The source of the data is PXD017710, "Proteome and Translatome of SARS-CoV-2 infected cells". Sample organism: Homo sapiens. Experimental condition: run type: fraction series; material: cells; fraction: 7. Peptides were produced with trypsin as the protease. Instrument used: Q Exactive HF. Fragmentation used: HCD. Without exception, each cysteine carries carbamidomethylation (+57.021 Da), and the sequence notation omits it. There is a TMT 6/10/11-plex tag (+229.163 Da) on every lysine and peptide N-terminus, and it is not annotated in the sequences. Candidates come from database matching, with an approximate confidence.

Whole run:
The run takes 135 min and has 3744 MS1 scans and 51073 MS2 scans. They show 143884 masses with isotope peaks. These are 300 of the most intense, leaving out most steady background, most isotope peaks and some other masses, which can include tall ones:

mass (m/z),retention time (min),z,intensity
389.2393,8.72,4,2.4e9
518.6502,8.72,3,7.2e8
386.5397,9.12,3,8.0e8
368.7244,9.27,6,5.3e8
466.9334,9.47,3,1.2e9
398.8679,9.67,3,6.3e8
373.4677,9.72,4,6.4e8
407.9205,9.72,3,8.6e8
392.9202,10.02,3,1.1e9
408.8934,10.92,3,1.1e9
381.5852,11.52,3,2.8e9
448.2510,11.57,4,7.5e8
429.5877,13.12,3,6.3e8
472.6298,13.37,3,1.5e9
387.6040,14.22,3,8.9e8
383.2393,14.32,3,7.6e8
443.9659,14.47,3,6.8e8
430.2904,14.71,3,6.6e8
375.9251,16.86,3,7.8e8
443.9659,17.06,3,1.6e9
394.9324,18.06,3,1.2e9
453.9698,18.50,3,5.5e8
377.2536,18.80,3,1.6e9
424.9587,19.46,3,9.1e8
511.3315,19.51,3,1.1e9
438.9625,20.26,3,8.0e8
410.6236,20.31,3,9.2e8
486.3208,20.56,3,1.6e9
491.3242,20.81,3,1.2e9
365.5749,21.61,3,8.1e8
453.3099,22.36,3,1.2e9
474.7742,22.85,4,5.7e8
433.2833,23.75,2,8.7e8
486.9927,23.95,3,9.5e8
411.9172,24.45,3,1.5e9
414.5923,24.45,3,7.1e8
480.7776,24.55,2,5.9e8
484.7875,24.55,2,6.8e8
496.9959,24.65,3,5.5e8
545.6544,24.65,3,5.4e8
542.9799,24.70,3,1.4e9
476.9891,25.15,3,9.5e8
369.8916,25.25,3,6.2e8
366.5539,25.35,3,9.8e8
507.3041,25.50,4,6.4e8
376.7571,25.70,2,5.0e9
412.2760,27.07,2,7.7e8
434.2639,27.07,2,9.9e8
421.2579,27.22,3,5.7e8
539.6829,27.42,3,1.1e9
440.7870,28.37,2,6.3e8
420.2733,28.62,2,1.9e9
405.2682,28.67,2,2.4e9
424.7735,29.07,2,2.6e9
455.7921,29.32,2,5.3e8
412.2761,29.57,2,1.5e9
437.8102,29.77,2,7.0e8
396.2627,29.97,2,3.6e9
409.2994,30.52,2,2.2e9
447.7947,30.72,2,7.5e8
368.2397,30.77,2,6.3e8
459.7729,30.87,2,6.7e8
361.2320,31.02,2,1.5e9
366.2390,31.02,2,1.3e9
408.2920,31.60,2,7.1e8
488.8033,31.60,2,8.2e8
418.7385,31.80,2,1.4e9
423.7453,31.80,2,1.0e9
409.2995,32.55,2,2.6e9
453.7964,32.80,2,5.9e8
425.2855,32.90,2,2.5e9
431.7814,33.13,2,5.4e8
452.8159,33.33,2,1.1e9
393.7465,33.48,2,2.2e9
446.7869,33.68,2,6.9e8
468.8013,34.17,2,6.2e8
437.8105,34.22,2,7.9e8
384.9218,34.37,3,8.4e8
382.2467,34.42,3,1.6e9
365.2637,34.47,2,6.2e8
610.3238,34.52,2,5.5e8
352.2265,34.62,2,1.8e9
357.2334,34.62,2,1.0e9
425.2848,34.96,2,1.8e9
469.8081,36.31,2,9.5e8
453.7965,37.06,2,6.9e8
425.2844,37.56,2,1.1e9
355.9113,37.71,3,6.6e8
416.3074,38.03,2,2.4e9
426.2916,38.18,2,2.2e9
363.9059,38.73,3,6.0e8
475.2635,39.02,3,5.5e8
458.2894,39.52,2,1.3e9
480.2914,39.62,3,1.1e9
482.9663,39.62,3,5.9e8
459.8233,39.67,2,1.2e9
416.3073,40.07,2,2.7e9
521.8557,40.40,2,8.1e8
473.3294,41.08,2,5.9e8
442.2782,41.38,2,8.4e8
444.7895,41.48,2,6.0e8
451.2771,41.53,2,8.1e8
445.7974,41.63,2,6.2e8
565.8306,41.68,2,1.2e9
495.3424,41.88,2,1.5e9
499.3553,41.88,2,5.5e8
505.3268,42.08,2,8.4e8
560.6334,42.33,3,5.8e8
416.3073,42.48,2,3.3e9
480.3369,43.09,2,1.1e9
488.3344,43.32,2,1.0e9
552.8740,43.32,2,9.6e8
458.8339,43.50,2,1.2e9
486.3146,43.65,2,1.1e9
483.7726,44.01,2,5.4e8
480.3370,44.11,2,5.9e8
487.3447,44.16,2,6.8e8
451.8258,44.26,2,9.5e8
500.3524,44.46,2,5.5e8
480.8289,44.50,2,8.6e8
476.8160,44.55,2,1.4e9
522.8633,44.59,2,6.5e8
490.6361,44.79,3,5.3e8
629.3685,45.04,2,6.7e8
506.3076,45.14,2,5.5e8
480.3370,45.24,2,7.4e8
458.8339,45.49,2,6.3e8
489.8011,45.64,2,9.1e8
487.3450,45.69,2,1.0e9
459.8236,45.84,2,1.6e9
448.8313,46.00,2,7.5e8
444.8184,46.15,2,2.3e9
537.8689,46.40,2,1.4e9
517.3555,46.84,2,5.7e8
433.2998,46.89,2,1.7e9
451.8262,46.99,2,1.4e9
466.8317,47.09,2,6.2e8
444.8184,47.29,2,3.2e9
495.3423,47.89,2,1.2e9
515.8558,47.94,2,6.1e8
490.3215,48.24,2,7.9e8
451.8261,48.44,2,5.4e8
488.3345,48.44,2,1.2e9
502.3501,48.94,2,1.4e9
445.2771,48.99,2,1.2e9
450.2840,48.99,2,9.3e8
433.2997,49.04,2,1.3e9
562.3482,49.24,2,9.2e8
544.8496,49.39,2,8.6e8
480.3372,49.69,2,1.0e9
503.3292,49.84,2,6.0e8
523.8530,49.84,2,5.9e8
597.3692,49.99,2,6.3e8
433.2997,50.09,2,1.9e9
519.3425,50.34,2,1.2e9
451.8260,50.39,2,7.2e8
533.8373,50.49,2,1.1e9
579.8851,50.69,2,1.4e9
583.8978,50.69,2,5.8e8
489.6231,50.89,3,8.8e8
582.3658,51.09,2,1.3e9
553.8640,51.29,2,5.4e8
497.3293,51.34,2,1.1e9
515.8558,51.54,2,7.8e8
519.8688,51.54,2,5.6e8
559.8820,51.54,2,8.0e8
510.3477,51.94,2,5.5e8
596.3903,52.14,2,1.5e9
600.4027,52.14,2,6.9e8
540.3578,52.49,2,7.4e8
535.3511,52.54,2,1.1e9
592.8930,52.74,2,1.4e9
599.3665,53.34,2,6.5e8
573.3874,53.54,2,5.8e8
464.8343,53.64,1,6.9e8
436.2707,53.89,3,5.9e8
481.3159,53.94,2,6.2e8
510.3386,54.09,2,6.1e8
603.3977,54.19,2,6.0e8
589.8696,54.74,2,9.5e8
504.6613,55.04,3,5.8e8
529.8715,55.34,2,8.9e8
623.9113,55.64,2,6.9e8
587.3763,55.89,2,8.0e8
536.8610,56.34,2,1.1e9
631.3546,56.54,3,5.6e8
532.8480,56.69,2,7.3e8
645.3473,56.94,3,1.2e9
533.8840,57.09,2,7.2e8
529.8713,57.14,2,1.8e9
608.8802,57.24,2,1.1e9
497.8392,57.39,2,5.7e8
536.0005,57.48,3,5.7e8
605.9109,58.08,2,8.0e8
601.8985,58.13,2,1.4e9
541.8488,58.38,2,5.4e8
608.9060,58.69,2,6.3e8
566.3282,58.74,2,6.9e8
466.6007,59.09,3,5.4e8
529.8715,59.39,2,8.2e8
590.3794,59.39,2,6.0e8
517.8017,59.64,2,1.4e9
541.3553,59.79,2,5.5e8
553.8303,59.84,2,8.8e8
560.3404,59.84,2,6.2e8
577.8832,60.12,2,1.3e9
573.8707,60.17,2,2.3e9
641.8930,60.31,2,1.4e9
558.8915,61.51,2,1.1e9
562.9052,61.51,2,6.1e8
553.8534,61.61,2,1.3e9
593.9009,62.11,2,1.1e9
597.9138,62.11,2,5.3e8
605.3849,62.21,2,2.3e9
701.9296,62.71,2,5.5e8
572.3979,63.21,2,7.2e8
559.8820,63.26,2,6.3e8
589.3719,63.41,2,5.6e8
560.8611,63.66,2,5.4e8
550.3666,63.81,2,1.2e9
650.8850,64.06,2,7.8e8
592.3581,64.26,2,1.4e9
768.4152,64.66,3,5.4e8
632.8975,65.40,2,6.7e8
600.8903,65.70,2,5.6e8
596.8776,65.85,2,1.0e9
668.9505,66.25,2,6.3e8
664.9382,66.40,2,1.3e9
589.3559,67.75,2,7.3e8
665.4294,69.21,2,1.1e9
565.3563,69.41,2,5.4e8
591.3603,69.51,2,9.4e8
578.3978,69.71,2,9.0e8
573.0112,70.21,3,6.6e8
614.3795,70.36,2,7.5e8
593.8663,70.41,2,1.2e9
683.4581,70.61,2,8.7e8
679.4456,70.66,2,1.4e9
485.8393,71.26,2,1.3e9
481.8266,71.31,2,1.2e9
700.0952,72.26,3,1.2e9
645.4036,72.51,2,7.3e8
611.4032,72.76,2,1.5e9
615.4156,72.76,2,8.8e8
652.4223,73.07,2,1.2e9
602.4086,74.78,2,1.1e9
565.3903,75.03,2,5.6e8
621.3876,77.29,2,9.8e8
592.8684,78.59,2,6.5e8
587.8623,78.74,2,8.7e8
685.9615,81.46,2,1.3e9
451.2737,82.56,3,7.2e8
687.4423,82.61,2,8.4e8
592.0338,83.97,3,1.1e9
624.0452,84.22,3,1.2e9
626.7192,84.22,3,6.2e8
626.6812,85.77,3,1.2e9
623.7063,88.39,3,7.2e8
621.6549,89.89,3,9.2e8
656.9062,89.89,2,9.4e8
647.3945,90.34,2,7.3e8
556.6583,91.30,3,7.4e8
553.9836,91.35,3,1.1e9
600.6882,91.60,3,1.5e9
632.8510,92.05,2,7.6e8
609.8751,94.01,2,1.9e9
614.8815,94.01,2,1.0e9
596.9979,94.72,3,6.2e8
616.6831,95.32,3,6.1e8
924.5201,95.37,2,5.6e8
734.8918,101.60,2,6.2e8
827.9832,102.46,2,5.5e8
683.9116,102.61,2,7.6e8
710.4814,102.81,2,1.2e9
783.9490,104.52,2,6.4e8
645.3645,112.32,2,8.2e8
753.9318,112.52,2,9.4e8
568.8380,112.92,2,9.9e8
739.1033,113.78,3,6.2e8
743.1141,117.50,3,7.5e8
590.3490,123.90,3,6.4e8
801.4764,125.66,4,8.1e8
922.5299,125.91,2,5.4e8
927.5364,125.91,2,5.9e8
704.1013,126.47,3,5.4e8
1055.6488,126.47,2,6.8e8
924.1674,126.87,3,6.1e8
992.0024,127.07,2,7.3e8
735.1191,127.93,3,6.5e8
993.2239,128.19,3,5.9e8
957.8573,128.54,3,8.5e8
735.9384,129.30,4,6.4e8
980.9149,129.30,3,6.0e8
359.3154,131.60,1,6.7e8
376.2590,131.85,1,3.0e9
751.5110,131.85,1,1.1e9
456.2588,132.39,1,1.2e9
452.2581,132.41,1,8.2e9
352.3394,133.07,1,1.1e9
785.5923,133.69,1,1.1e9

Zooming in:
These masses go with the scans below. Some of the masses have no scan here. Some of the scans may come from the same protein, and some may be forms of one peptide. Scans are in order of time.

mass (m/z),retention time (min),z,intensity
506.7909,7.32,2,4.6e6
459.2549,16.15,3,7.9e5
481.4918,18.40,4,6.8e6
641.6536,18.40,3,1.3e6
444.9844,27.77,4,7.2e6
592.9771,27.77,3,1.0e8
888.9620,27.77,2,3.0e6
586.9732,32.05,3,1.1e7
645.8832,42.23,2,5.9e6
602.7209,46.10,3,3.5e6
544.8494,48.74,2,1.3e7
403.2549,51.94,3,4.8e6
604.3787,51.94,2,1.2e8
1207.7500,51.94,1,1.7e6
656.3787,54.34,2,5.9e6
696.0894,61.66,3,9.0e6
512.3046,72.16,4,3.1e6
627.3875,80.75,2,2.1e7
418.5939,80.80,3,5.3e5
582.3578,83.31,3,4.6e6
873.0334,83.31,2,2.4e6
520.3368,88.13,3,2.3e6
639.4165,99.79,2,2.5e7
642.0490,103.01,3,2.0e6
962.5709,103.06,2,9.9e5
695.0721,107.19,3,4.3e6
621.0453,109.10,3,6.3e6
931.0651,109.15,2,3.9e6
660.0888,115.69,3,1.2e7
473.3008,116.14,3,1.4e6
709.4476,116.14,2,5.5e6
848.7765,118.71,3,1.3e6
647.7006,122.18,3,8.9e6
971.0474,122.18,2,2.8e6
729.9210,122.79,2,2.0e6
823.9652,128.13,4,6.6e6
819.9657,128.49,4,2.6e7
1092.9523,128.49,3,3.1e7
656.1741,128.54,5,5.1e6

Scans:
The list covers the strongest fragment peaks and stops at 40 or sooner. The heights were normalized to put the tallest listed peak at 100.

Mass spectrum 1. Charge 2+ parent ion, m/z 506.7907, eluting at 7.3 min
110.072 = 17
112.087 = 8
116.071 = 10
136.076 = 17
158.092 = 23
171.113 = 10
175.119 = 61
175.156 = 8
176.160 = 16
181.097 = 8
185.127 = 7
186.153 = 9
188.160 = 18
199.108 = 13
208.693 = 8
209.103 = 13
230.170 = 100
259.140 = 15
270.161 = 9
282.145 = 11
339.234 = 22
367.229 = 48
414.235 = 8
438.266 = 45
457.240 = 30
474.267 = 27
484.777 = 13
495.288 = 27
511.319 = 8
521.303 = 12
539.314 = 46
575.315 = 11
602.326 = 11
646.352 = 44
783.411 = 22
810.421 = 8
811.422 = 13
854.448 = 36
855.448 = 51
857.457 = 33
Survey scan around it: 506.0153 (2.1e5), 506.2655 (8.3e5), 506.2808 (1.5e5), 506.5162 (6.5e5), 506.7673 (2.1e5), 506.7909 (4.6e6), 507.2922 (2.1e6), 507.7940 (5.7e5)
Interpretation: HATPTTR [95%]
Interpreted peaks: 110.07 (imm. H), 112.09 (imm. R-NH3), 158.09 (y1-NH3), 171.11 (internal-TP-CO), 175.12 (y1), 181.10 (internal-TP-H2O), 199.11 (internal-TP), 230.17 (cleaved tag), 259.14 (y2-NH3), 339.23 (a1), 367.23 (b1), 438.27 (b2), 457.24 (y4-NH3), 474.27 (y4), 511.32 (a3), 521.30 (b3-H2O), 539.31 (b3), 575.32 (y5), 646.35 (y6)

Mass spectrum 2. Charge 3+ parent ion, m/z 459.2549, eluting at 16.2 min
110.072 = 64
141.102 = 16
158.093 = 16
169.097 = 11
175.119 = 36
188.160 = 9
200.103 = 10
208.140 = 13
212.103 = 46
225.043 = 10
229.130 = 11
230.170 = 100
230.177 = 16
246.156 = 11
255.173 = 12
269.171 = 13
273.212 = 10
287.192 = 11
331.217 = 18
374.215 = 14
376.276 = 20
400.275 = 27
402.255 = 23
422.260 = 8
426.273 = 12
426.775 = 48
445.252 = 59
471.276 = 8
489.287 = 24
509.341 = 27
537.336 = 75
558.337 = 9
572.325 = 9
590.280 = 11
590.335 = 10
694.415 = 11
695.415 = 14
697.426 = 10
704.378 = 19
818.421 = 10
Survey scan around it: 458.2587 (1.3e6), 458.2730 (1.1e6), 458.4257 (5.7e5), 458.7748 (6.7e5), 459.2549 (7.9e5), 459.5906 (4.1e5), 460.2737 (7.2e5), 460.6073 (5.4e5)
Interpretation: TASTNNIAQAR [99%]
Interpreted peaks: 158.09 (y1-NH3), 175.12 (y1), 229.13 (y2-NH3), 230.17 (cleaved tag), 246.16 (y2), 331.22 (b1), 374.22 (y3), 402.26 (b2), 445.25 (y4), 471.28 (b3-H2O), 489.29 (b3), 558.34 (y5), 572.33 (b4-H2O), 590.34 (b4), 704.38 (b5), 818.42 (b6)

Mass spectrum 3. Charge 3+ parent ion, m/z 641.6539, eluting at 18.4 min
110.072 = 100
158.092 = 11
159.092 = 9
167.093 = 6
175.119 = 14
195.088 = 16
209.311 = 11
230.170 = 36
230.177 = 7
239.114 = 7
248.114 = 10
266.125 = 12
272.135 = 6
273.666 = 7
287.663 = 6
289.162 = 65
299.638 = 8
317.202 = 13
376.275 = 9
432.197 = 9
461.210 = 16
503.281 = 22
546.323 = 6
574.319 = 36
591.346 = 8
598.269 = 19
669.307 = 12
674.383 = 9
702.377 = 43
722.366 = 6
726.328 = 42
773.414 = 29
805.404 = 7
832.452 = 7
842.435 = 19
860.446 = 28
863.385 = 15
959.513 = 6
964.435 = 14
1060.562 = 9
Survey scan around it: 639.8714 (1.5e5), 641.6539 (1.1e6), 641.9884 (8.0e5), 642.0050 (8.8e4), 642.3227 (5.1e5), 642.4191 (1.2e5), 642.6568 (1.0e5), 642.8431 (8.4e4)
Interpretation: SWAQASVTHGAHGDGGR [99%]
Interpreted peaks: 110.07 (imm. H), 158.09 (y1-NH3), 159.09 (imm. W), 167.09 (internal-HG-CO), 175.12 (y1), 195.09 (internal-HG), 230.17 (cleaved tag), 239.11 (internal-TH), 266.13 (internal-HGA), 272.14 (y3-NH3), 289.16 (y3), 299.64 (y6 2+), 317.20 (b1), 432.20 (y9 2+), 461.21 (y5), 503.28 (b2), 546.32 (a3), 574.32 (b3), 598.27 (y6), 669.31 (y7), 674.38 (a4), 702.38 (b4), 726.33 (y8), 773.41 (b5), 832.45 (a6), 842.44 (b6-H2O), 860.45 (b6), 863.39 (y9), 959.51 (b7), 964.44 (y10), 1060.56 (b8)

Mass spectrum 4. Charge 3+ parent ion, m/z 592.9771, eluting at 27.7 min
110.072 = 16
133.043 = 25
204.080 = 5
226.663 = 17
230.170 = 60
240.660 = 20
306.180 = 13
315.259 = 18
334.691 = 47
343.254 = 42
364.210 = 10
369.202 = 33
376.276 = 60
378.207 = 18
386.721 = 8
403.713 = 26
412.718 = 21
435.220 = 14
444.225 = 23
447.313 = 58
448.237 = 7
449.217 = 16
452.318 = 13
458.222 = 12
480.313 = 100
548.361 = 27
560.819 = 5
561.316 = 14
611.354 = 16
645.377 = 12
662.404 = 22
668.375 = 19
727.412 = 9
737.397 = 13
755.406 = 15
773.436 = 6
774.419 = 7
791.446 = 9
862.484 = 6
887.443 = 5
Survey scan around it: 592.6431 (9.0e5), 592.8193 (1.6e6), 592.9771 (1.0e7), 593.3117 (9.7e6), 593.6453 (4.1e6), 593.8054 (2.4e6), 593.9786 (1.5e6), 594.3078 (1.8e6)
Interpretation: IHMGSCAENTAK [99%]
Interpreted peaks: 110.07 (imm. H), 133.04 (imm. C(cam)), 230.17 (cleaved tag), 240.66 (b2 2+), 306.18 (b3 2+), 315.26 (a1), 334.69 (b4 2+), 343.25 (b1), 369.20 (b5-H2O 2+), 376.28 (y1), 378.21 (b5 2+), 447.31 (y2), 449.22 (b6-H2O 2+), 452.32 (a2), 458.22 (b6 2+), 480.31 (b2), 548.36 (y3), 611.35 (b3), 645.38 (y4-NH3), 662.40 (y4), 668.38 (b4), 727.41 (a5), 737.40 (b5-H2O), 755.41 (b5), 773.44 (y5-H2O), 774.42 (y5-NH3), 791.45 (y5), 862.48 (y6)

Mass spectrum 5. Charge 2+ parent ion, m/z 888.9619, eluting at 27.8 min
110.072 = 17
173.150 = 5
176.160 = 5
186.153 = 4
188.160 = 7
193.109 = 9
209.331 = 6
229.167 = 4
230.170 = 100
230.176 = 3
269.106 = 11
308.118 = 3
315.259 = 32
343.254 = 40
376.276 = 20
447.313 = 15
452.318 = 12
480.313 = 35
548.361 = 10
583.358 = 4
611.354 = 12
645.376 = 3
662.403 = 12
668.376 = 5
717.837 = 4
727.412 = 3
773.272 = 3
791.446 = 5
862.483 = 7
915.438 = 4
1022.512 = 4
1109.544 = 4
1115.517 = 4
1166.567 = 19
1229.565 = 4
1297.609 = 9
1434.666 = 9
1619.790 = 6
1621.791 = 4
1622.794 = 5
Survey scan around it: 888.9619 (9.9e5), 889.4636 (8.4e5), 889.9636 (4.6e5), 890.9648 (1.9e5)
Same neutral mass as scan 4, at another charge and at about the same time. The peaks in common include scan 4's b3, b4, y1, y2, y3, y4, y5 and y6.
Interpretation: IHMGSCAENTAK [99%]
Interpreted peaks: 110.07 (imm. H), 230.17 (cleaved tag), 269.11 (internal-HM), 315.26 (a1), 343.25 (b1), 376.28 (y1), 447.31 (y2), 452.32 (a2), 480.31 (b2), 548.36 (y3), 583.36 (a3), 611.35 (b3), 645.38 (y4-NH3), 662.40 (y4), 668.38 (b4), 717.84 (y11 2+), 791.45 (y5), 862.48 (y6), 915.44 (b6), 1022.51 (y7), 1109.54 (y8), 1115.52 (b8), 1166.57 (y9), 1229.57 (b9), 1297.61 (y10), 1434.67 (y11)

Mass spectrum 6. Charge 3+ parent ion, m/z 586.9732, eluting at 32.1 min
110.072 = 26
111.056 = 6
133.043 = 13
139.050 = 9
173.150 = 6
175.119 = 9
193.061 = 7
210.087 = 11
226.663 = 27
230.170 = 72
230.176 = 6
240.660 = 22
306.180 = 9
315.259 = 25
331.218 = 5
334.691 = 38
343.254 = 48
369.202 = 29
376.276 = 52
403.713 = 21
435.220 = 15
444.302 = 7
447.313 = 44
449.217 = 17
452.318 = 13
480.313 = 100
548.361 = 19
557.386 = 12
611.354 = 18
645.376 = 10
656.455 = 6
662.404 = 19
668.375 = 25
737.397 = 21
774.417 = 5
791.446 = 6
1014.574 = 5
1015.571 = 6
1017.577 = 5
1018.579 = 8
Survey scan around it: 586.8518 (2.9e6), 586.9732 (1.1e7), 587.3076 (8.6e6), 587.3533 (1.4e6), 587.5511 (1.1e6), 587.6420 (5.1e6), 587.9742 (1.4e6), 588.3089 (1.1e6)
Compared with scan 5, the neutral mass is about 18.01 Da lighter. Shared peaks include that scan's b2, b3, b4, y1, y2, y3, y4 and y5.
Interpretation: IHMGS(-h2o)CAENTAK [90%]
Interpreted peaks: 110.07 (imm. H), 133.04 (imm. C(cam)), 230.17 (cleaved tag), 240.66 (b2 2+), 306.18 (b3 2+), 315.26 (a1), 334.69 (b4 2+), 343.25 (b1), 369.20 (b5 2+), 376.28 (y1), 447.31 (y2), 449.22 (b6 2+), 452.32 (a2), 480.31 (b2), 548.36 (y3), 611.35 (b3), 645.38 (y4-NH3), 662.40 (y4), 668.38 (b4), 737.40 (b5), 774.42 (y5-NH3), 791.45 (y5)

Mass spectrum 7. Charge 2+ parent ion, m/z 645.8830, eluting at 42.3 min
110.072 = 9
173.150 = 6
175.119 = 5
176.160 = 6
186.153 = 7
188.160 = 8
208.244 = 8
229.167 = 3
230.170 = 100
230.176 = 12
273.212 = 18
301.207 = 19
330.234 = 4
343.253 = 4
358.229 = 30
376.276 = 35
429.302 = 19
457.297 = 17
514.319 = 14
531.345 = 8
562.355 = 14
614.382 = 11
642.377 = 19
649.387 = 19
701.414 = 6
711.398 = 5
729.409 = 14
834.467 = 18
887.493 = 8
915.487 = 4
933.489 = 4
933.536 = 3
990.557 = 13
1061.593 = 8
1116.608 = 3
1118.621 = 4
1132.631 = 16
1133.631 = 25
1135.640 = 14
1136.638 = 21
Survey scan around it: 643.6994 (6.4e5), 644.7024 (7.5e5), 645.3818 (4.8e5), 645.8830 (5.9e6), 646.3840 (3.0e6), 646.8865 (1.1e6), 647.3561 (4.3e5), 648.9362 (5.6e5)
Interpretation: AGVGQSWK [99%]
Interpreted peaks: 230.17 (cleaved tag), 273.21 (a1), 301.21 (b1), 330.23 (a2), 358.23 (b2), 376.28 (y1), 429.30 (a3), 457.30 (b3), 514.32 (b4), 562.36 (y2), 614.38 (a5), 642.38 (b5), 649.39 (y3), 701.41 (a6), 711.40 (b6-H2O), 729.41 (b6), 834.47 (y5), 887.49 (a7), 915.49 (b7), 933.54 (y6), 990.56 (y7)

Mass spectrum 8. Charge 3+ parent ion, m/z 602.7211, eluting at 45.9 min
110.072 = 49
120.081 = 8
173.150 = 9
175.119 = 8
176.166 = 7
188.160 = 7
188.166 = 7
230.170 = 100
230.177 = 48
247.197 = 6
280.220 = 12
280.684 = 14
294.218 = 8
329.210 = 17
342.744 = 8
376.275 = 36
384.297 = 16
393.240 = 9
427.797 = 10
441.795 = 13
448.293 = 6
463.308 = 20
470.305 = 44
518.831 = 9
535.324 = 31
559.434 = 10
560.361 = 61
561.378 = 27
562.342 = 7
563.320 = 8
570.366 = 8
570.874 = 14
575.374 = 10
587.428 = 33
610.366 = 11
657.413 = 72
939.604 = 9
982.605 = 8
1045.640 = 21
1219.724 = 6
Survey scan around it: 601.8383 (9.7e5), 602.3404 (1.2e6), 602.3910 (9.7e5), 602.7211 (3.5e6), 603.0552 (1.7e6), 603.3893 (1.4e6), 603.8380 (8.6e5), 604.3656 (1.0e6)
Interpretation: KPPTGPLPPSK [99%]
Interpreted peaks: 230.17 (cleaved tag), 280.68 (y3 2+), 294.22 (b1 2+), 329.21 (y4 2+), 342.74 (b2 2+), 376.28 (y1), 441.80 (b4 2+), 463.31 (y2), 470.31 (b5 2+), 518.83 (b6 2+), 559.43 (a1), 560.36 (y3), 563.32 (internal-PPTGPL), 575.37 (b7 2+), 587.43 (b1), 610.37 (y10 2+), 657.41 (y4), 939.60 (b5), 1219.72 (y10)

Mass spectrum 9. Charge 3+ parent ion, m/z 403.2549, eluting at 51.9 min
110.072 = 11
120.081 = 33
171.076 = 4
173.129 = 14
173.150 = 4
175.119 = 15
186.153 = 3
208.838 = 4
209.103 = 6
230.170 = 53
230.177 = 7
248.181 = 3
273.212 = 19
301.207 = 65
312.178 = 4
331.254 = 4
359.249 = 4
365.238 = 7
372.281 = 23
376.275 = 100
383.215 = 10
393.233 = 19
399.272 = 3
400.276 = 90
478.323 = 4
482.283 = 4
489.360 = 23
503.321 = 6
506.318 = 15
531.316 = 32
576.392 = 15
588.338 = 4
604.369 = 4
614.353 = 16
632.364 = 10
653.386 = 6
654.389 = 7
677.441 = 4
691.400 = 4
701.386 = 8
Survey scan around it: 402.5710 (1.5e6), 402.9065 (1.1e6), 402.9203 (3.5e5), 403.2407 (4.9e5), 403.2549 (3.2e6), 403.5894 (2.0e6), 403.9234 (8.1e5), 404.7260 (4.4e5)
Interpretation: AVMTSIK [99%]
Interpreted peaks: 230.17 (cleaved tag), 273.21 (a1), 301.21 (b1), 359.25 (y1-NH3), 372.28 (a2), 376.28 (y1), 400.28 (b2), 489.36 (y2), 503.32 (a3), 531.32 (b3), 576.39 (y3), 604.37 (a4), 614.35 (b4-H2O), 632.36 (b4), 677.44 (y4), 701.39 (b5-H2O)

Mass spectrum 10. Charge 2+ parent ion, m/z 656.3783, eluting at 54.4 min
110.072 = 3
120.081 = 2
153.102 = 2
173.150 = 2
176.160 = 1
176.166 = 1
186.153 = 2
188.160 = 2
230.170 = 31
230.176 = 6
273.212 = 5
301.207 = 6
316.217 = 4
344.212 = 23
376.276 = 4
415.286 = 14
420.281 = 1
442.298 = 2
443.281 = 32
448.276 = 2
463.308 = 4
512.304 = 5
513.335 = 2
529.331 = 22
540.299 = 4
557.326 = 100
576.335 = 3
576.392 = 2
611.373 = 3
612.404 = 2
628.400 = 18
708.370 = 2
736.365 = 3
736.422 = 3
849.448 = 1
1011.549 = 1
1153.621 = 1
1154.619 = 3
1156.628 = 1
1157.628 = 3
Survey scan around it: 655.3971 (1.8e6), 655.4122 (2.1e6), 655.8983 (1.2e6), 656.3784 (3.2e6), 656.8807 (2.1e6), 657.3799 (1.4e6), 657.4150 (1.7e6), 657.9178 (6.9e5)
Interpretation: AFQCLSK [90%]
Interpreted peaks: 120.08 (imm. F), 230.17 (cleaved tag), 273.21 (a1), 301.21 (b1), 376.28 (y1), 420.28 (a2), 448.28 (b2), 463.31 (y2), 576.34 (b3), 576.39 (y3), 708.37 (a4), 736.37 (b4), 736.42 (y4), 849.45 (b5), 1011.55 (y6)

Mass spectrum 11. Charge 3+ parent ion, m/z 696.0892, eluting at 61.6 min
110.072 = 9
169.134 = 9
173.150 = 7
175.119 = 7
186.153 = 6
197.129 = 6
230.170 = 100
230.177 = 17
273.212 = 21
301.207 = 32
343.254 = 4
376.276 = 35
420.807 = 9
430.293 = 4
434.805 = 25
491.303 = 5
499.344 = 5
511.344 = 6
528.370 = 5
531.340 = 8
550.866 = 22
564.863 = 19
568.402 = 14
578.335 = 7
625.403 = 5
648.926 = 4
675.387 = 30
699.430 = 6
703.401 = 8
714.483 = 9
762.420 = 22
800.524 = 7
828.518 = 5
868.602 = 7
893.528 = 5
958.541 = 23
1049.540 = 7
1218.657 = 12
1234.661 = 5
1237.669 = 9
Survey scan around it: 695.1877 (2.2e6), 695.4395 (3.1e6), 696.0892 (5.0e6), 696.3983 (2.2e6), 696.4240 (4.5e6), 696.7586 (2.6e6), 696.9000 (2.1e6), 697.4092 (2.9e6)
Interpretation: APLKPYPVSPSDK [99%]
Interpreted peaks: 169.13 (internal-PV-CO), 197.13 (internal-PV), 230.17 (cleaved tag), 273.21 (a1), 301.21 (b1), 376.28 (y1), 434.81 (b4 2+), 491.30 (y2), 511.34 (b3), 564.86 (b6 2+), 568.40 (internal-PLK), 578.34 (y3), 675.39 (y4), 762.42 (y5), 828.52 (internal-PLKPY), 868.60 (b4), 893.53 (y12 2+), 958.54 (y7), 1218.66 (y9)

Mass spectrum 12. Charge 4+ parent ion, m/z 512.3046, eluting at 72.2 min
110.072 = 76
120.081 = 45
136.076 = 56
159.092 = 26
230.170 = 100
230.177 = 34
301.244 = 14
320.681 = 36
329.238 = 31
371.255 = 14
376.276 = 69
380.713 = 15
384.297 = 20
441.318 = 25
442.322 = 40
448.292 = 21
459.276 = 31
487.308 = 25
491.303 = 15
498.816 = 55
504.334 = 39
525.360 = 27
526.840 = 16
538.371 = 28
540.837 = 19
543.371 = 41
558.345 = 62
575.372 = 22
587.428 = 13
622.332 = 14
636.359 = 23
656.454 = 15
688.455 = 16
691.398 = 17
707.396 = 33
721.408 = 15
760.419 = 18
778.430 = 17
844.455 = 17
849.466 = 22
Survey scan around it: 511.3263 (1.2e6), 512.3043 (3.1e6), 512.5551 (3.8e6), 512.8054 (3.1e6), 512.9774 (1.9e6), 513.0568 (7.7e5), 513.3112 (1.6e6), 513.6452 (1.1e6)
Interpretation: VLTLPLQAHHAMEK [99%]
Interpreted peaks: 110.07 (imm. H), 230.17 (cleaved tag), 301.24 (a1), 329.24 (b1), 376.28 (y1), 442.32 (b2), 487.31 (y2-H2O), 525.36 (b3-H2O), 543.37 (b3), 636.36 (y3), 656.45 (b4), 707.40 (y4), 844.46 (y5)
Probable second peptide in the scan: VTFNSALAQK [z=3] - 504.33 (y2), 575.37 (y3), 688.46 (y4), 691.40 (b4), 778.43 (b5), 849.47 (b6)

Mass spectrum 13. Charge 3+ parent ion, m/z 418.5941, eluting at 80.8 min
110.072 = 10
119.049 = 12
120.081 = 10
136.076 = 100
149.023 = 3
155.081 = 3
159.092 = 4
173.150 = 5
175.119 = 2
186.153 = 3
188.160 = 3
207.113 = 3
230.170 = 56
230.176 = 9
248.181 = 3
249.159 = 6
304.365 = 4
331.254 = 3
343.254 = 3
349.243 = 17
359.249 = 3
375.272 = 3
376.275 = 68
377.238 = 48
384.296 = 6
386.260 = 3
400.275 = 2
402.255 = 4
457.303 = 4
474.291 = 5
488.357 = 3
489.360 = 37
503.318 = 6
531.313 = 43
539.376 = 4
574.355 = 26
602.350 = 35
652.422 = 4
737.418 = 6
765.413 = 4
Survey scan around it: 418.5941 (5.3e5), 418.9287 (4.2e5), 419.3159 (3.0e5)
Interpretation: FPGAYLK [99%]
Interpreted peaks: 120.08 (imm. F), 136.08 (imm. Y), 155.08 (internal-PG), 230.17 (cleaved tag), 349.24 (a1), 359.25 (y1-NH3), 376.28 (y1), 377.24 (b1), 474.29 (b2), 489.36 (y2), 503.32 (a3), 531.31 (b3), 574.36 (a4), 602.35 (b4), 652.42 (y3), 737.42 (a5), 765.41 (b5)

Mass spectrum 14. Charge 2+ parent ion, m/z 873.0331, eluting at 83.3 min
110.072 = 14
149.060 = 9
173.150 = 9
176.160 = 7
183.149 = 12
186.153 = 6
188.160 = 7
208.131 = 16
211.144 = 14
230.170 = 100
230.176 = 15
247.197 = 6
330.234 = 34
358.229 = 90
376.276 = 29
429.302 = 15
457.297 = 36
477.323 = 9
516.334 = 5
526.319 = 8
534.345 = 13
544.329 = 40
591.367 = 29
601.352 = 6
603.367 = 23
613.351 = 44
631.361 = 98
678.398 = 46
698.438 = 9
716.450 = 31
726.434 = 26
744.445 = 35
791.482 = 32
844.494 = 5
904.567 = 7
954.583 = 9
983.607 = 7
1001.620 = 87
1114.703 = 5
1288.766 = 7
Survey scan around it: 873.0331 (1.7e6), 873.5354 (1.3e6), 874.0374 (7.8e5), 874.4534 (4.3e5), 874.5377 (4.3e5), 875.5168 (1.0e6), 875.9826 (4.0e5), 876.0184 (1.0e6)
Interpretation: QVSSIPIISGGTK [99%]
Interpreted peaks: 183.15 (internal-IP-CO), 211.14 (internal-IP), 230.17 (cleaved tag), 330.23 (a1), 358.23 (b1), 376.28 (y1), 429.30 (a2), 457.30 (b2), 477.32 (y2), 516.33 (a3), 526.32 (b3-H2O), 534.35 (y3), 544.33 (b3), 591.37 (y4), 603.37 (a4), 613.35 (b4-H2O), 631.36 (b4), 678.40 (y5), 716.45 (a5), 726.43 (b5-H2O), 744.45 (b5), 791.48 (y6), 904.57 (y7), 954.58 (b7), 983.61 (y8-H2O), 1001.62 (y8), 1114.70 (y9), 1288.77 (y11)

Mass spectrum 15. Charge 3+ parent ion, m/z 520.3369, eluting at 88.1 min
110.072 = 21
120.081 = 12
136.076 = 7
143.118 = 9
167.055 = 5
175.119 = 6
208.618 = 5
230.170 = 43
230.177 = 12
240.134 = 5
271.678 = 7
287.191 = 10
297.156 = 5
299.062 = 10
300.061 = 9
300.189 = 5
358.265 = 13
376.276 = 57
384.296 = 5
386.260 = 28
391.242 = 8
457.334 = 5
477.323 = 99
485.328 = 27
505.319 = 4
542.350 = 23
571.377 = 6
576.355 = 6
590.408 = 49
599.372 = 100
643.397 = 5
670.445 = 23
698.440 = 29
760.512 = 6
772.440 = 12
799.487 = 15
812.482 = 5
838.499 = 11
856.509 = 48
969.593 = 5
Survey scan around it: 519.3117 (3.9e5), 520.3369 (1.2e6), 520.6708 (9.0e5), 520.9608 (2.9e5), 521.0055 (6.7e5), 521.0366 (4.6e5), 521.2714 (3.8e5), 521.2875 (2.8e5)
Interpretation: GVVGGVTGIITK [99%]
Interpreted peaks: 230.17 (cleaved tag), 287.19 (b1), 358.27 (a2), 376.28 (y1), 386.26 (b2), 457.33 (a3), 477.32 (y2), 485.33 (b3), 542.35 (b4), 571.38 (a5), 590.41 (y3), 599.37 (b5), 670.45 (a6), 698.44 (b6), 760.51 (y5), 799.49 (b7), 838.50 (b8-H2O), 856.51 (b8), 969.59 (b9)

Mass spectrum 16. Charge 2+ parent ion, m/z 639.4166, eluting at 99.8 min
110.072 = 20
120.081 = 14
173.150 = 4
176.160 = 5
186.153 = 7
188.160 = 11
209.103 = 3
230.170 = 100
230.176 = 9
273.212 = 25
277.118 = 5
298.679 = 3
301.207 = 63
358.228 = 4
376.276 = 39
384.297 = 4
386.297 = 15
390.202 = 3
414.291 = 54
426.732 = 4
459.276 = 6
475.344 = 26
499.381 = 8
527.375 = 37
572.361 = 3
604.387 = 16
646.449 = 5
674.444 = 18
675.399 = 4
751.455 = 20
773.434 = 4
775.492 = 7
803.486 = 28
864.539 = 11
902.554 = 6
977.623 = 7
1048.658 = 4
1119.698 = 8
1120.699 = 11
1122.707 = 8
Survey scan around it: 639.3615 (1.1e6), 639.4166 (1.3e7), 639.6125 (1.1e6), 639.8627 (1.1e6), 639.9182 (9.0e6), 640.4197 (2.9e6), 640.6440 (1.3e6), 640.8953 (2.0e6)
Interpretation: ALLFEVK [99%]
Interpreted peaks: 120.08 (imm. F), 230.17 (cleaved tag), 273.21 (a1), 277.12 (internal-FE), 301.21 (b1), 376.28 (y1), 386.30 (a2), 390.20 (internal-LFE), 414.29 (b2), 475.34 (y2), 499.38 (a3), 527.38 (b3), 604.39 (y3), 646.45 (a4), 674.44 (b4), 751.46 (y4), 775.49 (a5), 803.49 (b5), 864.54 (y5), 902.55 (b6), 977.62 (y6)

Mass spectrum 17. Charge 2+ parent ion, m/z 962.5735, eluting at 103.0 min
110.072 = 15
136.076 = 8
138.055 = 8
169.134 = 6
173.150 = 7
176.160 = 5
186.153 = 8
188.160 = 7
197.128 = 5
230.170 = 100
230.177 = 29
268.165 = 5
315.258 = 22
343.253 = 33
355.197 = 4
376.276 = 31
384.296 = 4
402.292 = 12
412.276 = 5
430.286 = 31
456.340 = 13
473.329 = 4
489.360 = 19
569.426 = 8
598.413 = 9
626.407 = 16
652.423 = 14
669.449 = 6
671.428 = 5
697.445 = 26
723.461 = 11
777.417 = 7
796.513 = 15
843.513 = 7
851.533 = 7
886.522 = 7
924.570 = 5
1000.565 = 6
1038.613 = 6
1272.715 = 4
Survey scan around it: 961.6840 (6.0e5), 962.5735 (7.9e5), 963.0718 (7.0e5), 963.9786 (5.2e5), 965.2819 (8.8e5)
Interpretation: LSPVAVQNYAYLK [99%]
Interpreted peaks: 136.08 (imm. Y), 169.13 (internal-PV-CO), 197.13 (internal-PV), 230.17 (cleaved tag), 268.17 (internal-PVA), 315.26 (a1), 343.25 (b1), 355.20 (internal-SPVA), 376.28 (y1), 402.29 (a2), 412.28 (b2-H2O), 430.29 (b2), 489.36 (y2), 598.41 (a4), 626.41 (b4), 652.42 (y3), 669.45 (a5), 697.45 (b5), 723.46 (y4), 796.51 (b6), 886.52 (y5), 924.57 (b7), 1000.57 (y6), 1038.61 (b8), 1272.72 (b10)

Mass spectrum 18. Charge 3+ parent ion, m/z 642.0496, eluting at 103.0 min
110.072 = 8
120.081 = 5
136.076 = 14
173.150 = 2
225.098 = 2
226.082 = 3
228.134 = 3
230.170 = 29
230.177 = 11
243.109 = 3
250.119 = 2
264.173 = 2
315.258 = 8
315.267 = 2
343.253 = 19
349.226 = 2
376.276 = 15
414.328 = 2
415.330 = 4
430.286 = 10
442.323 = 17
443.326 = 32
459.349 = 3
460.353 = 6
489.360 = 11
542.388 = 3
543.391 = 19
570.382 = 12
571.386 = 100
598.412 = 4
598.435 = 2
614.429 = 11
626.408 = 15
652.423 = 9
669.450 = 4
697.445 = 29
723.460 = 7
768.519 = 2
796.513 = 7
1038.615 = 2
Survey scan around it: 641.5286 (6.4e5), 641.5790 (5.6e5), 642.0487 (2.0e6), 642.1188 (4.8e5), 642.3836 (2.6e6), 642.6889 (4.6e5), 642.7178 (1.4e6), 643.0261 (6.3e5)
Same neutral mass as scan 17, in a different charge state and at about the same time. Recurring here: that scan's b4, b5, b6, b8, y1, y2, y3 and y4.
Interpretation: LSPVAVQNYAYLK [99%]
Interpreted peaks: 136.08 (imm. Y), 230.17 (cleaved tag), 315.26 (a1), 343.25 (b1), 376.28 (y1), 430.29 (b2), 489.36 (y2), 598.41 (a4), 626.41 (b4), 652.42 (y3), 669.45 (a5), 697.45 (b5), 723.46 (y4), 768.52 (a6), 796.51 (b6), 1038.62 (b8)

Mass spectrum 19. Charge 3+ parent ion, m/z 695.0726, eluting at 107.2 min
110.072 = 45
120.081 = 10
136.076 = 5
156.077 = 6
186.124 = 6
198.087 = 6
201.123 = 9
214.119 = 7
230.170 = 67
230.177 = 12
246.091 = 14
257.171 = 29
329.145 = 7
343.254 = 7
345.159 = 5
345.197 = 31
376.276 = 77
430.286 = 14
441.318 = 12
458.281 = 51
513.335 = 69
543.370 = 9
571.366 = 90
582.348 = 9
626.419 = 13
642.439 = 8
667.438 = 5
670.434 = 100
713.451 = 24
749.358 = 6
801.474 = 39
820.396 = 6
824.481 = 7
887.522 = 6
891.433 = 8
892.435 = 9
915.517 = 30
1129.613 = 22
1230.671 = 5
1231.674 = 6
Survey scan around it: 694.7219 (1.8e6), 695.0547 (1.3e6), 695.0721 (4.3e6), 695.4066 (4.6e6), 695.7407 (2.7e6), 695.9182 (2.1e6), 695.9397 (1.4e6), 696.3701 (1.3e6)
Interpretation: DIIVMNVDLQSIHK [99%]
Interpreted peaks: 110.07 (imm. H), 186.12 (internal-NV-CO), 201.12 (internal-SI), 214.12 (internal-NV), 230.17 (cleaved tag), 246.09 (internal-MN), 257.17 (y2 2+), 329.15 (internal-NVD), 345.16 (internal-VMN), 345.20 (b1), 376.28 (y1), 430.29 (a2), 458.28 (b2), 513.34 (y2), 543.37 (a3), 571.37 (b3), 626.42 (y3), 642.44 (a4), 670.43 (b4), 713.45 (y4), 801.47 (b5), 824.48 (y5-NH3), 887.52 (a6), 915.52 (b6), 1129.61 (b8)

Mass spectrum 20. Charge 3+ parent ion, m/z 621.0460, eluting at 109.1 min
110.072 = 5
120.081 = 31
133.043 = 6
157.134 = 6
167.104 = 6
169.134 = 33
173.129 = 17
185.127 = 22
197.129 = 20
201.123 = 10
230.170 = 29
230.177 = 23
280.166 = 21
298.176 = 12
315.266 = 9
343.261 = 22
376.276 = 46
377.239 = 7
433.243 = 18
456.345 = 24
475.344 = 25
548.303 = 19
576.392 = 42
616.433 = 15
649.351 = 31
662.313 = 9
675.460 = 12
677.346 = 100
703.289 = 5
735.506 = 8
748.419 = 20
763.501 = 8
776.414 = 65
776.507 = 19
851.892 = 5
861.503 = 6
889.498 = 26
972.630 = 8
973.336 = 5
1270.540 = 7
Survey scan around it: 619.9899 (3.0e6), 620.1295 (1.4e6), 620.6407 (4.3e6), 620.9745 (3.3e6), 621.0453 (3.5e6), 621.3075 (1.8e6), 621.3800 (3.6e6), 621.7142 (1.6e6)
Interpretation: FGNEVIPVTVTVK [99%]
Interpreted peaks: 120.08 (imm. F), 169.13 (internal-PV-CO), 173.13 (internal-VT-CO), 197.13 (internal-PV), 201.12 (internal-VT), 230.17 (cleaved tag), 280.17 (internal-PVT-H2O), 298.18 (internal-PVT), 376.28 (y1), 377.24 (b1), 475.34 (y2), 548.30 (b3), 576.39 (y3), 649.35 (a4), 675.46 (y4), 677.35 (b4), 748.42 (a5), 776.41 (b5), 776.51 (y5), 861.50 (a6), 889.50 (b6), 972.63 (y7)

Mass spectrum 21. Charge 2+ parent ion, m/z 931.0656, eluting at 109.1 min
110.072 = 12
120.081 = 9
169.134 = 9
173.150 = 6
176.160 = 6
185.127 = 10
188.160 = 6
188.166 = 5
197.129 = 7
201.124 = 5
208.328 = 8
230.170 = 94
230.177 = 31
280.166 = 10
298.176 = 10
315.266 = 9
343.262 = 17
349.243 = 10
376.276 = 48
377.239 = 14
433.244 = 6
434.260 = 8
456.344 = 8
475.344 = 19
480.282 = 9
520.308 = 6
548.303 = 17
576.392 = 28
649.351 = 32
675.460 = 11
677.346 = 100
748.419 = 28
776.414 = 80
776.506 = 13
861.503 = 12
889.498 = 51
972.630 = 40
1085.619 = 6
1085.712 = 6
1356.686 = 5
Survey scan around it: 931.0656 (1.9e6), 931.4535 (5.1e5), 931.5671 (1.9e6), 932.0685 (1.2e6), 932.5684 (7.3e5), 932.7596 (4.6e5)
The same neutral mass as scan 20, in a different charge state and at about the same time. The peaks in common include that scan's b5, b6, y1, y2, y3, y4, y5 and y7.
Interpretation: FGNEVIPVTVTVK [99%]
Interpreted peaks: 120.08 (imm. F), 169.13 (internal-PV-CO), 197.13 (internal-PV), 201.12 (internal-VT), 230.17 (cleaved tag), 280.17 (internal-PVT-H2O), 298.18 (internal-PVT), 349.24 (a1), 376.28 (y1), 377.24 (b1), 434.26 (b2), 475.34 (y2), 520.31 (a3), 548.30 (b3), 576.39 (y3), 649.35 (a4), 675.46 (y4), 677.35 (b4), 748.42 (a5), 776.41 (b5), 776.51 (y5), 861.50 (a6), 889.50 (b6), 972.63 (y7), 1085.62 (b8), 1085.71 (y8)

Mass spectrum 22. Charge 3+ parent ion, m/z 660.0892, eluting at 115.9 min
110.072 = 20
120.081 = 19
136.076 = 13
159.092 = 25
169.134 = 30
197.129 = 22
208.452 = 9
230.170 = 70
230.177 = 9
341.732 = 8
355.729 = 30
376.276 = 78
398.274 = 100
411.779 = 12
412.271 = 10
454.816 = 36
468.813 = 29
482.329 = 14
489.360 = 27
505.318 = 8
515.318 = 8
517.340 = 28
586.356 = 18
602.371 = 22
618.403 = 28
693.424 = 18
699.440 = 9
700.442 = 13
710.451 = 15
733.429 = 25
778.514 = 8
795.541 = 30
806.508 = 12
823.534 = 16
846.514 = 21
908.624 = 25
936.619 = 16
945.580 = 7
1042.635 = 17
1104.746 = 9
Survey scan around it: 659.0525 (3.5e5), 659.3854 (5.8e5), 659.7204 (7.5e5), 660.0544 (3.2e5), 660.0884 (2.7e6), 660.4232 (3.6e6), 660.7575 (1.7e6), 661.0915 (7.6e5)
Interpretation: LRPNIIPVLDEIK [99%]
Interpreted peaks: 169.13 (internal-PV-CO), 197.13 (internal-PV), 230.17 (cleaved tag), 355.73 (b4 2+), 376.28 (y1), 412.27 (b5 2+), 468.81 (b6 2+), 482.33 (b2-NH3), 489.36 (y2), 517.34 (b7 2+), 618.40 (y3), 693.42 (b4-NH3), 710.45 (b4), 733.43 (y4), 795.54 (a5), 806.51 (b5-NH3), 823.53 (b5), 846.51 (y5), 908.62 (a6), 936.62 (b6), 945.58 (y6), 1042.64 (y7)

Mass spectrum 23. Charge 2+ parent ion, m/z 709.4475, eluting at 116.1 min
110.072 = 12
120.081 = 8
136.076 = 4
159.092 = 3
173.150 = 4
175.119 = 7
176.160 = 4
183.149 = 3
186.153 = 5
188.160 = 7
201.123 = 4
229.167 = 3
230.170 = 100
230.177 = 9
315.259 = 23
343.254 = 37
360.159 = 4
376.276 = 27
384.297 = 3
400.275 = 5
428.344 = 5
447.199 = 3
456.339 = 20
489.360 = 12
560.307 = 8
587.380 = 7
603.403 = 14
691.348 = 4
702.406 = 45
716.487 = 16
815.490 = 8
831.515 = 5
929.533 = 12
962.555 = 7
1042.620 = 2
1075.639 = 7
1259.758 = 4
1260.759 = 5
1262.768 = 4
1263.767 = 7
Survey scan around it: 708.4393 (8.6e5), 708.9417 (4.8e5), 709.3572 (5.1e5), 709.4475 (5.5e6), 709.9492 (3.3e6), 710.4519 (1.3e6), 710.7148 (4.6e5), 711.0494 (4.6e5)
Interpretation: LLMDINLK [99%]
Interpreted peaks: 230.17 (cleaved tag), 315.26 (a1), 343.25 (b1), 360.16 (internal-LMD), 376.28 (y1), 428.34 (a2), 456.34 (b2), 489.36 (y2), 587.38 (b3), 603.40 (y3), 702.41 (b4), 716.49 (y4), 815.49 (b5), 831.52 (y5), 929.53 (b6), 962.56 (y6), 1042.62 (b7), 1075.64 (y7)

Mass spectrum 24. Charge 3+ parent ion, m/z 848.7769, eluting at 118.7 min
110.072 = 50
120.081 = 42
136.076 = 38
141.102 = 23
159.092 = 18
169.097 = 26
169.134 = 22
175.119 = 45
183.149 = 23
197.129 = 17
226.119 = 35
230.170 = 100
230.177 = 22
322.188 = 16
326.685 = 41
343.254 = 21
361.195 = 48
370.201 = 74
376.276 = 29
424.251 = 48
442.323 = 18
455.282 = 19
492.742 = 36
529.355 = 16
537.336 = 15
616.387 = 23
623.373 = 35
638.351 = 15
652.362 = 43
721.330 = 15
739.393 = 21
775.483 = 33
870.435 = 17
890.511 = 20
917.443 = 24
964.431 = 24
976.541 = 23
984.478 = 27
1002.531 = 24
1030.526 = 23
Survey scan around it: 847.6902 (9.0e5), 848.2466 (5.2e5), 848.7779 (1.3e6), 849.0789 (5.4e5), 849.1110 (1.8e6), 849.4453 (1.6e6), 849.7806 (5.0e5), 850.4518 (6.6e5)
Interpretation: GHLDSMNVSLNQEDLNLLFR [99%]
Interpreted peaks: 110.07 (imm. H), 120.08 (imm. F), 175.12 (y1), 230.17 (cleaved tag), 322.19 (y2), 326.69 (b4 2+), 361.20 (b5-H2O 2+), 370.20 (b5 2+), 424.25 (b2), 492.74 (b7 2+), 537.34 (b3), 652.36 (b4), 739.39 (b5), 775.48 (y6), 870.44 (b6), 890.51 (y7), 984.48 (b7), 1002.53 (y8-NH3)

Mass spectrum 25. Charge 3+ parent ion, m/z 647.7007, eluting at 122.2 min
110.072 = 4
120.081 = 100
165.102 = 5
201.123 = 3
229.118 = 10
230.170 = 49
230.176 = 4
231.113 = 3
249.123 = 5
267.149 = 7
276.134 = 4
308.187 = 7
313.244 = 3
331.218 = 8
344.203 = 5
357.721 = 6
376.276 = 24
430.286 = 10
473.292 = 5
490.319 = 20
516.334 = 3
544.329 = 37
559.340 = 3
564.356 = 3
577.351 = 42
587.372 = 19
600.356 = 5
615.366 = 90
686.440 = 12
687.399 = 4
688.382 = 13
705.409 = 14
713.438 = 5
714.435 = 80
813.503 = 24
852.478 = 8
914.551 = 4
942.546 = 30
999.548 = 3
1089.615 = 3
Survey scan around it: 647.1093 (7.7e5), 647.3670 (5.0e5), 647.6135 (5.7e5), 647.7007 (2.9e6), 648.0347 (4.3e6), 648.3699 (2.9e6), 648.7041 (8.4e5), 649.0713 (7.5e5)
Interpretation: TVNAVVEFFQSNK [99%]
Interpreted peaks: 120.08 (imm. F), 201.12 (internal-VE-CO), 229.12 (internal-VE), 230.17 (cleaved tag), 276.13 (internal-FQ), 331.22 (b1), 344.20 (y4-H2O 2+), 376.28 (y1), 430.29 (b2), 473.29 (y2-NH3), 490.32 (y2), 516.33 (a3), 544.33 (b3), 559.34 (y3-H2O), 577.35 (y3), 587.37 (a4), 615.37 (b4), 686.44 (a5), 687.40 (y4-H2O), 688.38 (y4-NH3), 705.41 (y4), 714.44 (b5), 813.50 (b6), 852.48 (y5), 914.55 (a7), 942.55 (b7), 999.55 (y6), 1089.62 (b8)

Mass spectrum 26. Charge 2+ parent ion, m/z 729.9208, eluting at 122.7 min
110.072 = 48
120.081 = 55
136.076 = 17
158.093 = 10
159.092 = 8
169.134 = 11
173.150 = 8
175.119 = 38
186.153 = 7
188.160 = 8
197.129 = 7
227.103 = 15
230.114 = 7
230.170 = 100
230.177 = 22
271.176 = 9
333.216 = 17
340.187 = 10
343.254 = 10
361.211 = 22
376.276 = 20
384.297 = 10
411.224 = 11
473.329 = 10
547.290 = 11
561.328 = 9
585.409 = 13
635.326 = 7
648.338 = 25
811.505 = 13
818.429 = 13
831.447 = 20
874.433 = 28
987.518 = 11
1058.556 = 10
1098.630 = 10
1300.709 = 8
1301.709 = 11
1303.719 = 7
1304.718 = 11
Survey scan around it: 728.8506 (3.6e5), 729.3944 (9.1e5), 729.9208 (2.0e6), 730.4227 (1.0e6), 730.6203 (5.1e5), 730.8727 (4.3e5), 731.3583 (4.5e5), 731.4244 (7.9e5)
Interpretation: MWTPELAILR [99%]
Interpreted peaks: 158.09 (y1-NH3), 159.09 (imm. W), 175.12 (y1), 230.17 (cleaved tag), 271.18 (y2-NH3), 333.22 (a1), 340.19 (internal-PEL), 361.21 (b1), 411.22 (internal-PELA), 547.29 (b2), 585.41 (y5), 648.34 (b3), 811.51 (y7), 874.43 (b5), 987.52 (b6), 1058.56 (b7), 1098.63 (y9)

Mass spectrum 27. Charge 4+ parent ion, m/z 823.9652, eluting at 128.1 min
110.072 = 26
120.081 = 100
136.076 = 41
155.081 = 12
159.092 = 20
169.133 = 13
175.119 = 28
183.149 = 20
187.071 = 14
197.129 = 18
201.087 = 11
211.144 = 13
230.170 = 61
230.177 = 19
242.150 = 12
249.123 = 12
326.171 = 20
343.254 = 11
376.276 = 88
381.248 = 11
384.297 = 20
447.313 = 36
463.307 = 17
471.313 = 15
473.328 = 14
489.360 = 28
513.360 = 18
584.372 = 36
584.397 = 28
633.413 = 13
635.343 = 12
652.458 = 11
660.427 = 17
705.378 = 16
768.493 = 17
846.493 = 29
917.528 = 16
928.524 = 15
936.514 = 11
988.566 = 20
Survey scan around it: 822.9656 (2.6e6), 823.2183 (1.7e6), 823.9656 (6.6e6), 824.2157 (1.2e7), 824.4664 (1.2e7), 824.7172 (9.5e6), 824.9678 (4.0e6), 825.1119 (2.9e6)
Interpretation: IVAFADAAVEPIDFPIAPVYAASM(ox)VLK [90%]
Interpreted peaks: 120.08 (imm. F), 136.08 (imm. Y), 230.17 (cleaved tag), 242.15 (internal-AAV), 326.17 (internal-VEP), 343.25 (b1), 376.28 (y1), 381.25 (internal-IAPV), 489.36 (y2), 513.36 (b3), 660.43 (b4), 846.49 (b6), 917.53 (b7), 988.57 (b8)

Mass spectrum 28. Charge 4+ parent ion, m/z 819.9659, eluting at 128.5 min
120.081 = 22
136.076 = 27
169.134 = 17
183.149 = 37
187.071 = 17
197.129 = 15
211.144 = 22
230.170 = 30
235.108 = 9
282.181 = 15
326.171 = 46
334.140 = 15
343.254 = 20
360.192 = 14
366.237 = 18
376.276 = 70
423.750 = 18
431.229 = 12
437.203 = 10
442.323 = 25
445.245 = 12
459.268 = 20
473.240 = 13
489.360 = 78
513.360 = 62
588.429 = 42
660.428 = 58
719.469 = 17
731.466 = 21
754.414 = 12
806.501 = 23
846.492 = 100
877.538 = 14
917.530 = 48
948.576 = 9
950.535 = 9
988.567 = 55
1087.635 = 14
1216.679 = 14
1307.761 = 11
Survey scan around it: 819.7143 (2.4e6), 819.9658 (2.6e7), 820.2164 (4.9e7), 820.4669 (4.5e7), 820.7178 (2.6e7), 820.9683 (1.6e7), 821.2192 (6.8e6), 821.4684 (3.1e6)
Against scan 27, this peptide measures about 16.00 Da lighter. The peaks in common include that scan's b1, b3, b4, b6, b7, b8, y1 and y2.
Interpretation: IVAFADAAVEPIDFPIAPVYAASMVLK [99%]
Interpreted peaks: 120.08 (imm. F), 136.08 (imm. Y), 169.13 (internal-PV-CO), 183.15 (internal-PI-CO), 187.07 (internal-AD), 197.13 (internal-PV), 211.14 (internal-PI), 230.17 (cleaved tag), 235.11 (internal-YA), 282.18 (internal-PIA), 326.17 (internal-VEP), 334.14 (internal-FAD), 343.25 (b1), 360.19 (internal-PVY), 376.28 (y1), 431.23 (internal-APVY), 442.32 (b2), 473.24 (internal-PIDF), 489.36 (y2), 513.36 (b3), 588.43 (y3), 660.43 (b4), 719.47 (y4), 731.47 (b5), 806.50 (y5), 846.49 (b6), 877.54 (y6), 917.53 (b7), 948.58 (y7), 988.57 (b8), 1087.64 (b9), 1216.68 (b10), 1307.76 (y10)

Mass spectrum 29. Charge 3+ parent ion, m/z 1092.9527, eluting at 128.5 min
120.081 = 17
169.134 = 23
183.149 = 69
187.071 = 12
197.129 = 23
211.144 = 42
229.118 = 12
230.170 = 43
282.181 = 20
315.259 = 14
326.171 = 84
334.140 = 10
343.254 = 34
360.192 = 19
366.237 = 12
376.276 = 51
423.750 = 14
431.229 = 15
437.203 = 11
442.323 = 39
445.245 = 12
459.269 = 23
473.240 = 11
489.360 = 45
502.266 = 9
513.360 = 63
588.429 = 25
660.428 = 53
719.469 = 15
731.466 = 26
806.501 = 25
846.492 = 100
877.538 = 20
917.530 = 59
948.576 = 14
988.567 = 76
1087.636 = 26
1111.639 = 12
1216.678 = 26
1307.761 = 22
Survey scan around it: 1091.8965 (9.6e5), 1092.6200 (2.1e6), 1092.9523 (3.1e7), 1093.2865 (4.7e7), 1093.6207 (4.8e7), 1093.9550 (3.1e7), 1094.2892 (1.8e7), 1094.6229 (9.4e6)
The same neutral mass as scan 28, in a different charge state and at about the same time. Recurring here: scan 28's y1, y2, y3, y4, y5, y6, y7 and y10.
Interpretation: IVAFADAAVEPIDFPIAPVYAASMVLK [99%]
Interpreted peaks: 120.08 (imm. F), 169.13 (internal-PV-CO), 183.15 (internal-PI-CO), 187.07 (internal-AD), 197.13 (internal-PV), 211.14 (internal-PI), 229.12 (internal-VE), 230.17 (cleaved tag), 282.18 (internal-PIA), 315.26 (a1), 326.17 (internal-VEP), 334.14 (internal-FAD), 343.25 (b1), 360.19 (internal-PVY), 376.28 (y1), 431.23 (internal-APVY), 442.32 (b2), 473.24 (internal-PIDF), 489.36 (y2), 502.27 (internal-PVYAA), 513.36 (b3), 588.43 (y3), 660.43 (b4), 719.47 (y4), 731.47 (b5), 806.50 (y5), 846.49 (b6), 877.54 (y6), 917.53 (b7), 948.58 (y7), 988.57 (b8), 1087.64 (b9), 1111.64 (y8), 1216.68 (b10), 1307.76 (y10)

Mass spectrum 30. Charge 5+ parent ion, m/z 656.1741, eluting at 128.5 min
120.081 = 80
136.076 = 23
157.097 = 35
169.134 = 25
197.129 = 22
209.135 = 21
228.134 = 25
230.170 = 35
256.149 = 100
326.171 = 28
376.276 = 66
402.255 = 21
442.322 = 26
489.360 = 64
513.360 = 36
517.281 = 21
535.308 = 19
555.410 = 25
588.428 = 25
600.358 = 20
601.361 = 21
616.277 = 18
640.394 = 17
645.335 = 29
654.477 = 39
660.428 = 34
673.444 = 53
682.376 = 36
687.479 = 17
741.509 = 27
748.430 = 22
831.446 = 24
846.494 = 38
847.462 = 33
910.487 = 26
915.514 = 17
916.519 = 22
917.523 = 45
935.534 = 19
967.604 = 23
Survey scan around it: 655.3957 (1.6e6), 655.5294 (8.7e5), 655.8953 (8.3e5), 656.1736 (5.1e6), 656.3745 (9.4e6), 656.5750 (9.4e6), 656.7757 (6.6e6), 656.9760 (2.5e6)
Same neutral mass as scan 28, in a different charge state and at about the same time. Shared peaks include that scan's b2, b3, b4, b6, b7, y1, y2 and y3.
Interpretation: IVAFADAAVEPIDFPIAPVYAASMVLK [90%]
Interpreted peaks: 120.08 (imm. F), 136.08 (imm. Y), 230.17 (cleaved tag), 326.17 (internal-VEP), 376.28 (y1), 442.32 (b2), 489.36 (y2), 513.36 (b3), 588.43 (y3), 660.43 (b4), 846.49 (b6), 917.52 (b7)

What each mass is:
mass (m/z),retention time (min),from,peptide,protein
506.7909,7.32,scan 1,HATPTTR,PROM1
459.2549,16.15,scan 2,TASTNNIAQAR,GNG12
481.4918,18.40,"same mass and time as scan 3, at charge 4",SWAQASVTHGAHGDGGR,PRRC2A
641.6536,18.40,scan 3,SWAQASVTHGAHGDGGR,PRRC2A
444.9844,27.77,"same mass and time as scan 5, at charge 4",IHMGSCAENTAK,ACAT1
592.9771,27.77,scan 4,IHMGSCAENTAK,ACAT1
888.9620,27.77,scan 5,IHMGSCAENTAK,ACAT1
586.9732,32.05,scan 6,IHMGS(-h2o)CAENTAK,ACAT1
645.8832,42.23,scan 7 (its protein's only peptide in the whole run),AGVGQSWK,F3 (rests on one peptide)
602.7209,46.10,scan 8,KPPTGPLPPSK,PRRC2A
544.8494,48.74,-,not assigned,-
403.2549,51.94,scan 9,AVMTSIK,IARS1
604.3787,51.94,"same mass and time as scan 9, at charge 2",AVMTSIK,IARS1
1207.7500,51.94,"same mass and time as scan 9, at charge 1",AVMTSIK,IARS1
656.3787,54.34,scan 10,AFQCLSK,TTC27
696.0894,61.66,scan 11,APLKPYPVSPSDK,IARS1
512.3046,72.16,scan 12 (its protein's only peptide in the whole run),VLTLPLQAHHAMEK,ADIPOR1 (rests on one peptide)
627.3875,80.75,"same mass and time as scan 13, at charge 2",FPGAYLK,IARS1
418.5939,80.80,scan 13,FPGAYLK,IARS1
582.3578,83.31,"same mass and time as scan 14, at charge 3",QVSSIPIISGGTK,VPS13C
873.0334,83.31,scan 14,QVSSIPIISGGTK,VPS13C
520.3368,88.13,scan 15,GVVGGVTGIITK,VPS13C
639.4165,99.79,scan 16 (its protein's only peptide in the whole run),ALLFEVK,ENTPD5 (rests on one peptide)
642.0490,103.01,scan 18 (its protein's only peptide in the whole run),LSPVAVQNYAYLK,TCP11L1 (rests on one peptide)
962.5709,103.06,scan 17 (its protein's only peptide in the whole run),LSPVAVQNYAYLK,TCP11L1 (rests on one peptide)
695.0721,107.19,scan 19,DIIVMNVDLQSIHK,VPS13C
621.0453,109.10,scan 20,FGNEVIPVTVTVK,ACAT1
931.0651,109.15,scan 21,FGNEVIPVTVTVK,ACAT1
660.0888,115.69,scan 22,LRPNIIPVLDEIK,PROM1
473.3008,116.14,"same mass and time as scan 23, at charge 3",LLMDINLK,VPS13C
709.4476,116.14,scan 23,LLMDINLK,VPS13C
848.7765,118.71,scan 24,GHLDSMNVSLNQEDLNLLFR,VPS13C
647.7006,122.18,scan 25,TVNAVVEFFQSNK,VPS13C
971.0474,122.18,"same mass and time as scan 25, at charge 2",TVNAVVEFFQSNK,VPS13C
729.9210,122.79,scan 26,MWTPELAILR,TTC27
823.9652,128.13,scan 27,IVAFADAAVEPIDFPIAPVYAASM(ox)VLK,ACAT1
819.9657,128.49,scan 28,IVAFADAAVEPIDFPIAPVYAASMVLK,ACAT1
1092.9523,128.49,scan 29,IVAFADAAVEPIDFPIAPVYAASMVLK,ACAT1
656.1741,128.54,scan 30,IVAFADAAVEPIDFPIAPVYAASMVLK,ACAT1

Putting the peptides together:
- Scans 1 and 22: 2 peptides of Prominin-1 (PROM1, O43490). These scans cover residues 245-257 and 466-472 of its 865 residues.
- Scans 3 and 8: 2 peptides of Protein PRRC2A (PRRC2A, P48634). These scans cover residues 141-157 and 1196-1206 of its 2157 residues.
- Scans 4, 5, 6, 20, 21, 27, 28, 29 and 30: 3 peptides of Acetyl-CoA acetyltransferase, mitochondrial (ACAT1, P24752). These scans cover residues 191-202, 231-243 and 312-338 of its 427 residues.
- Scans 9, 11 and 13: 3 peptides of Isoleucine--tRNA ligase, cytoplasmic (IARS1, P41252). These scans cover residues 279-285, 911-917 and 1039-1051 of its 1262 residues.
- Scans 10 and 26: 2 peptides of Tetratricopeptide repeat protein 27 (TTC27, Q6P3X3). These scans cover residues 1-10 and 733-739 of its 843 residues.
- Scans 14, 15, 19, 23, 24 and 25: 6 peptides of Intermembrane lipid transfer protein VPS13C (VPS13C, Q709C8). These scans cover residues 640-652, 846-858, 1346-1365, 1646-1659, 1754-1761 and 3527-3538 of its 3753 residues.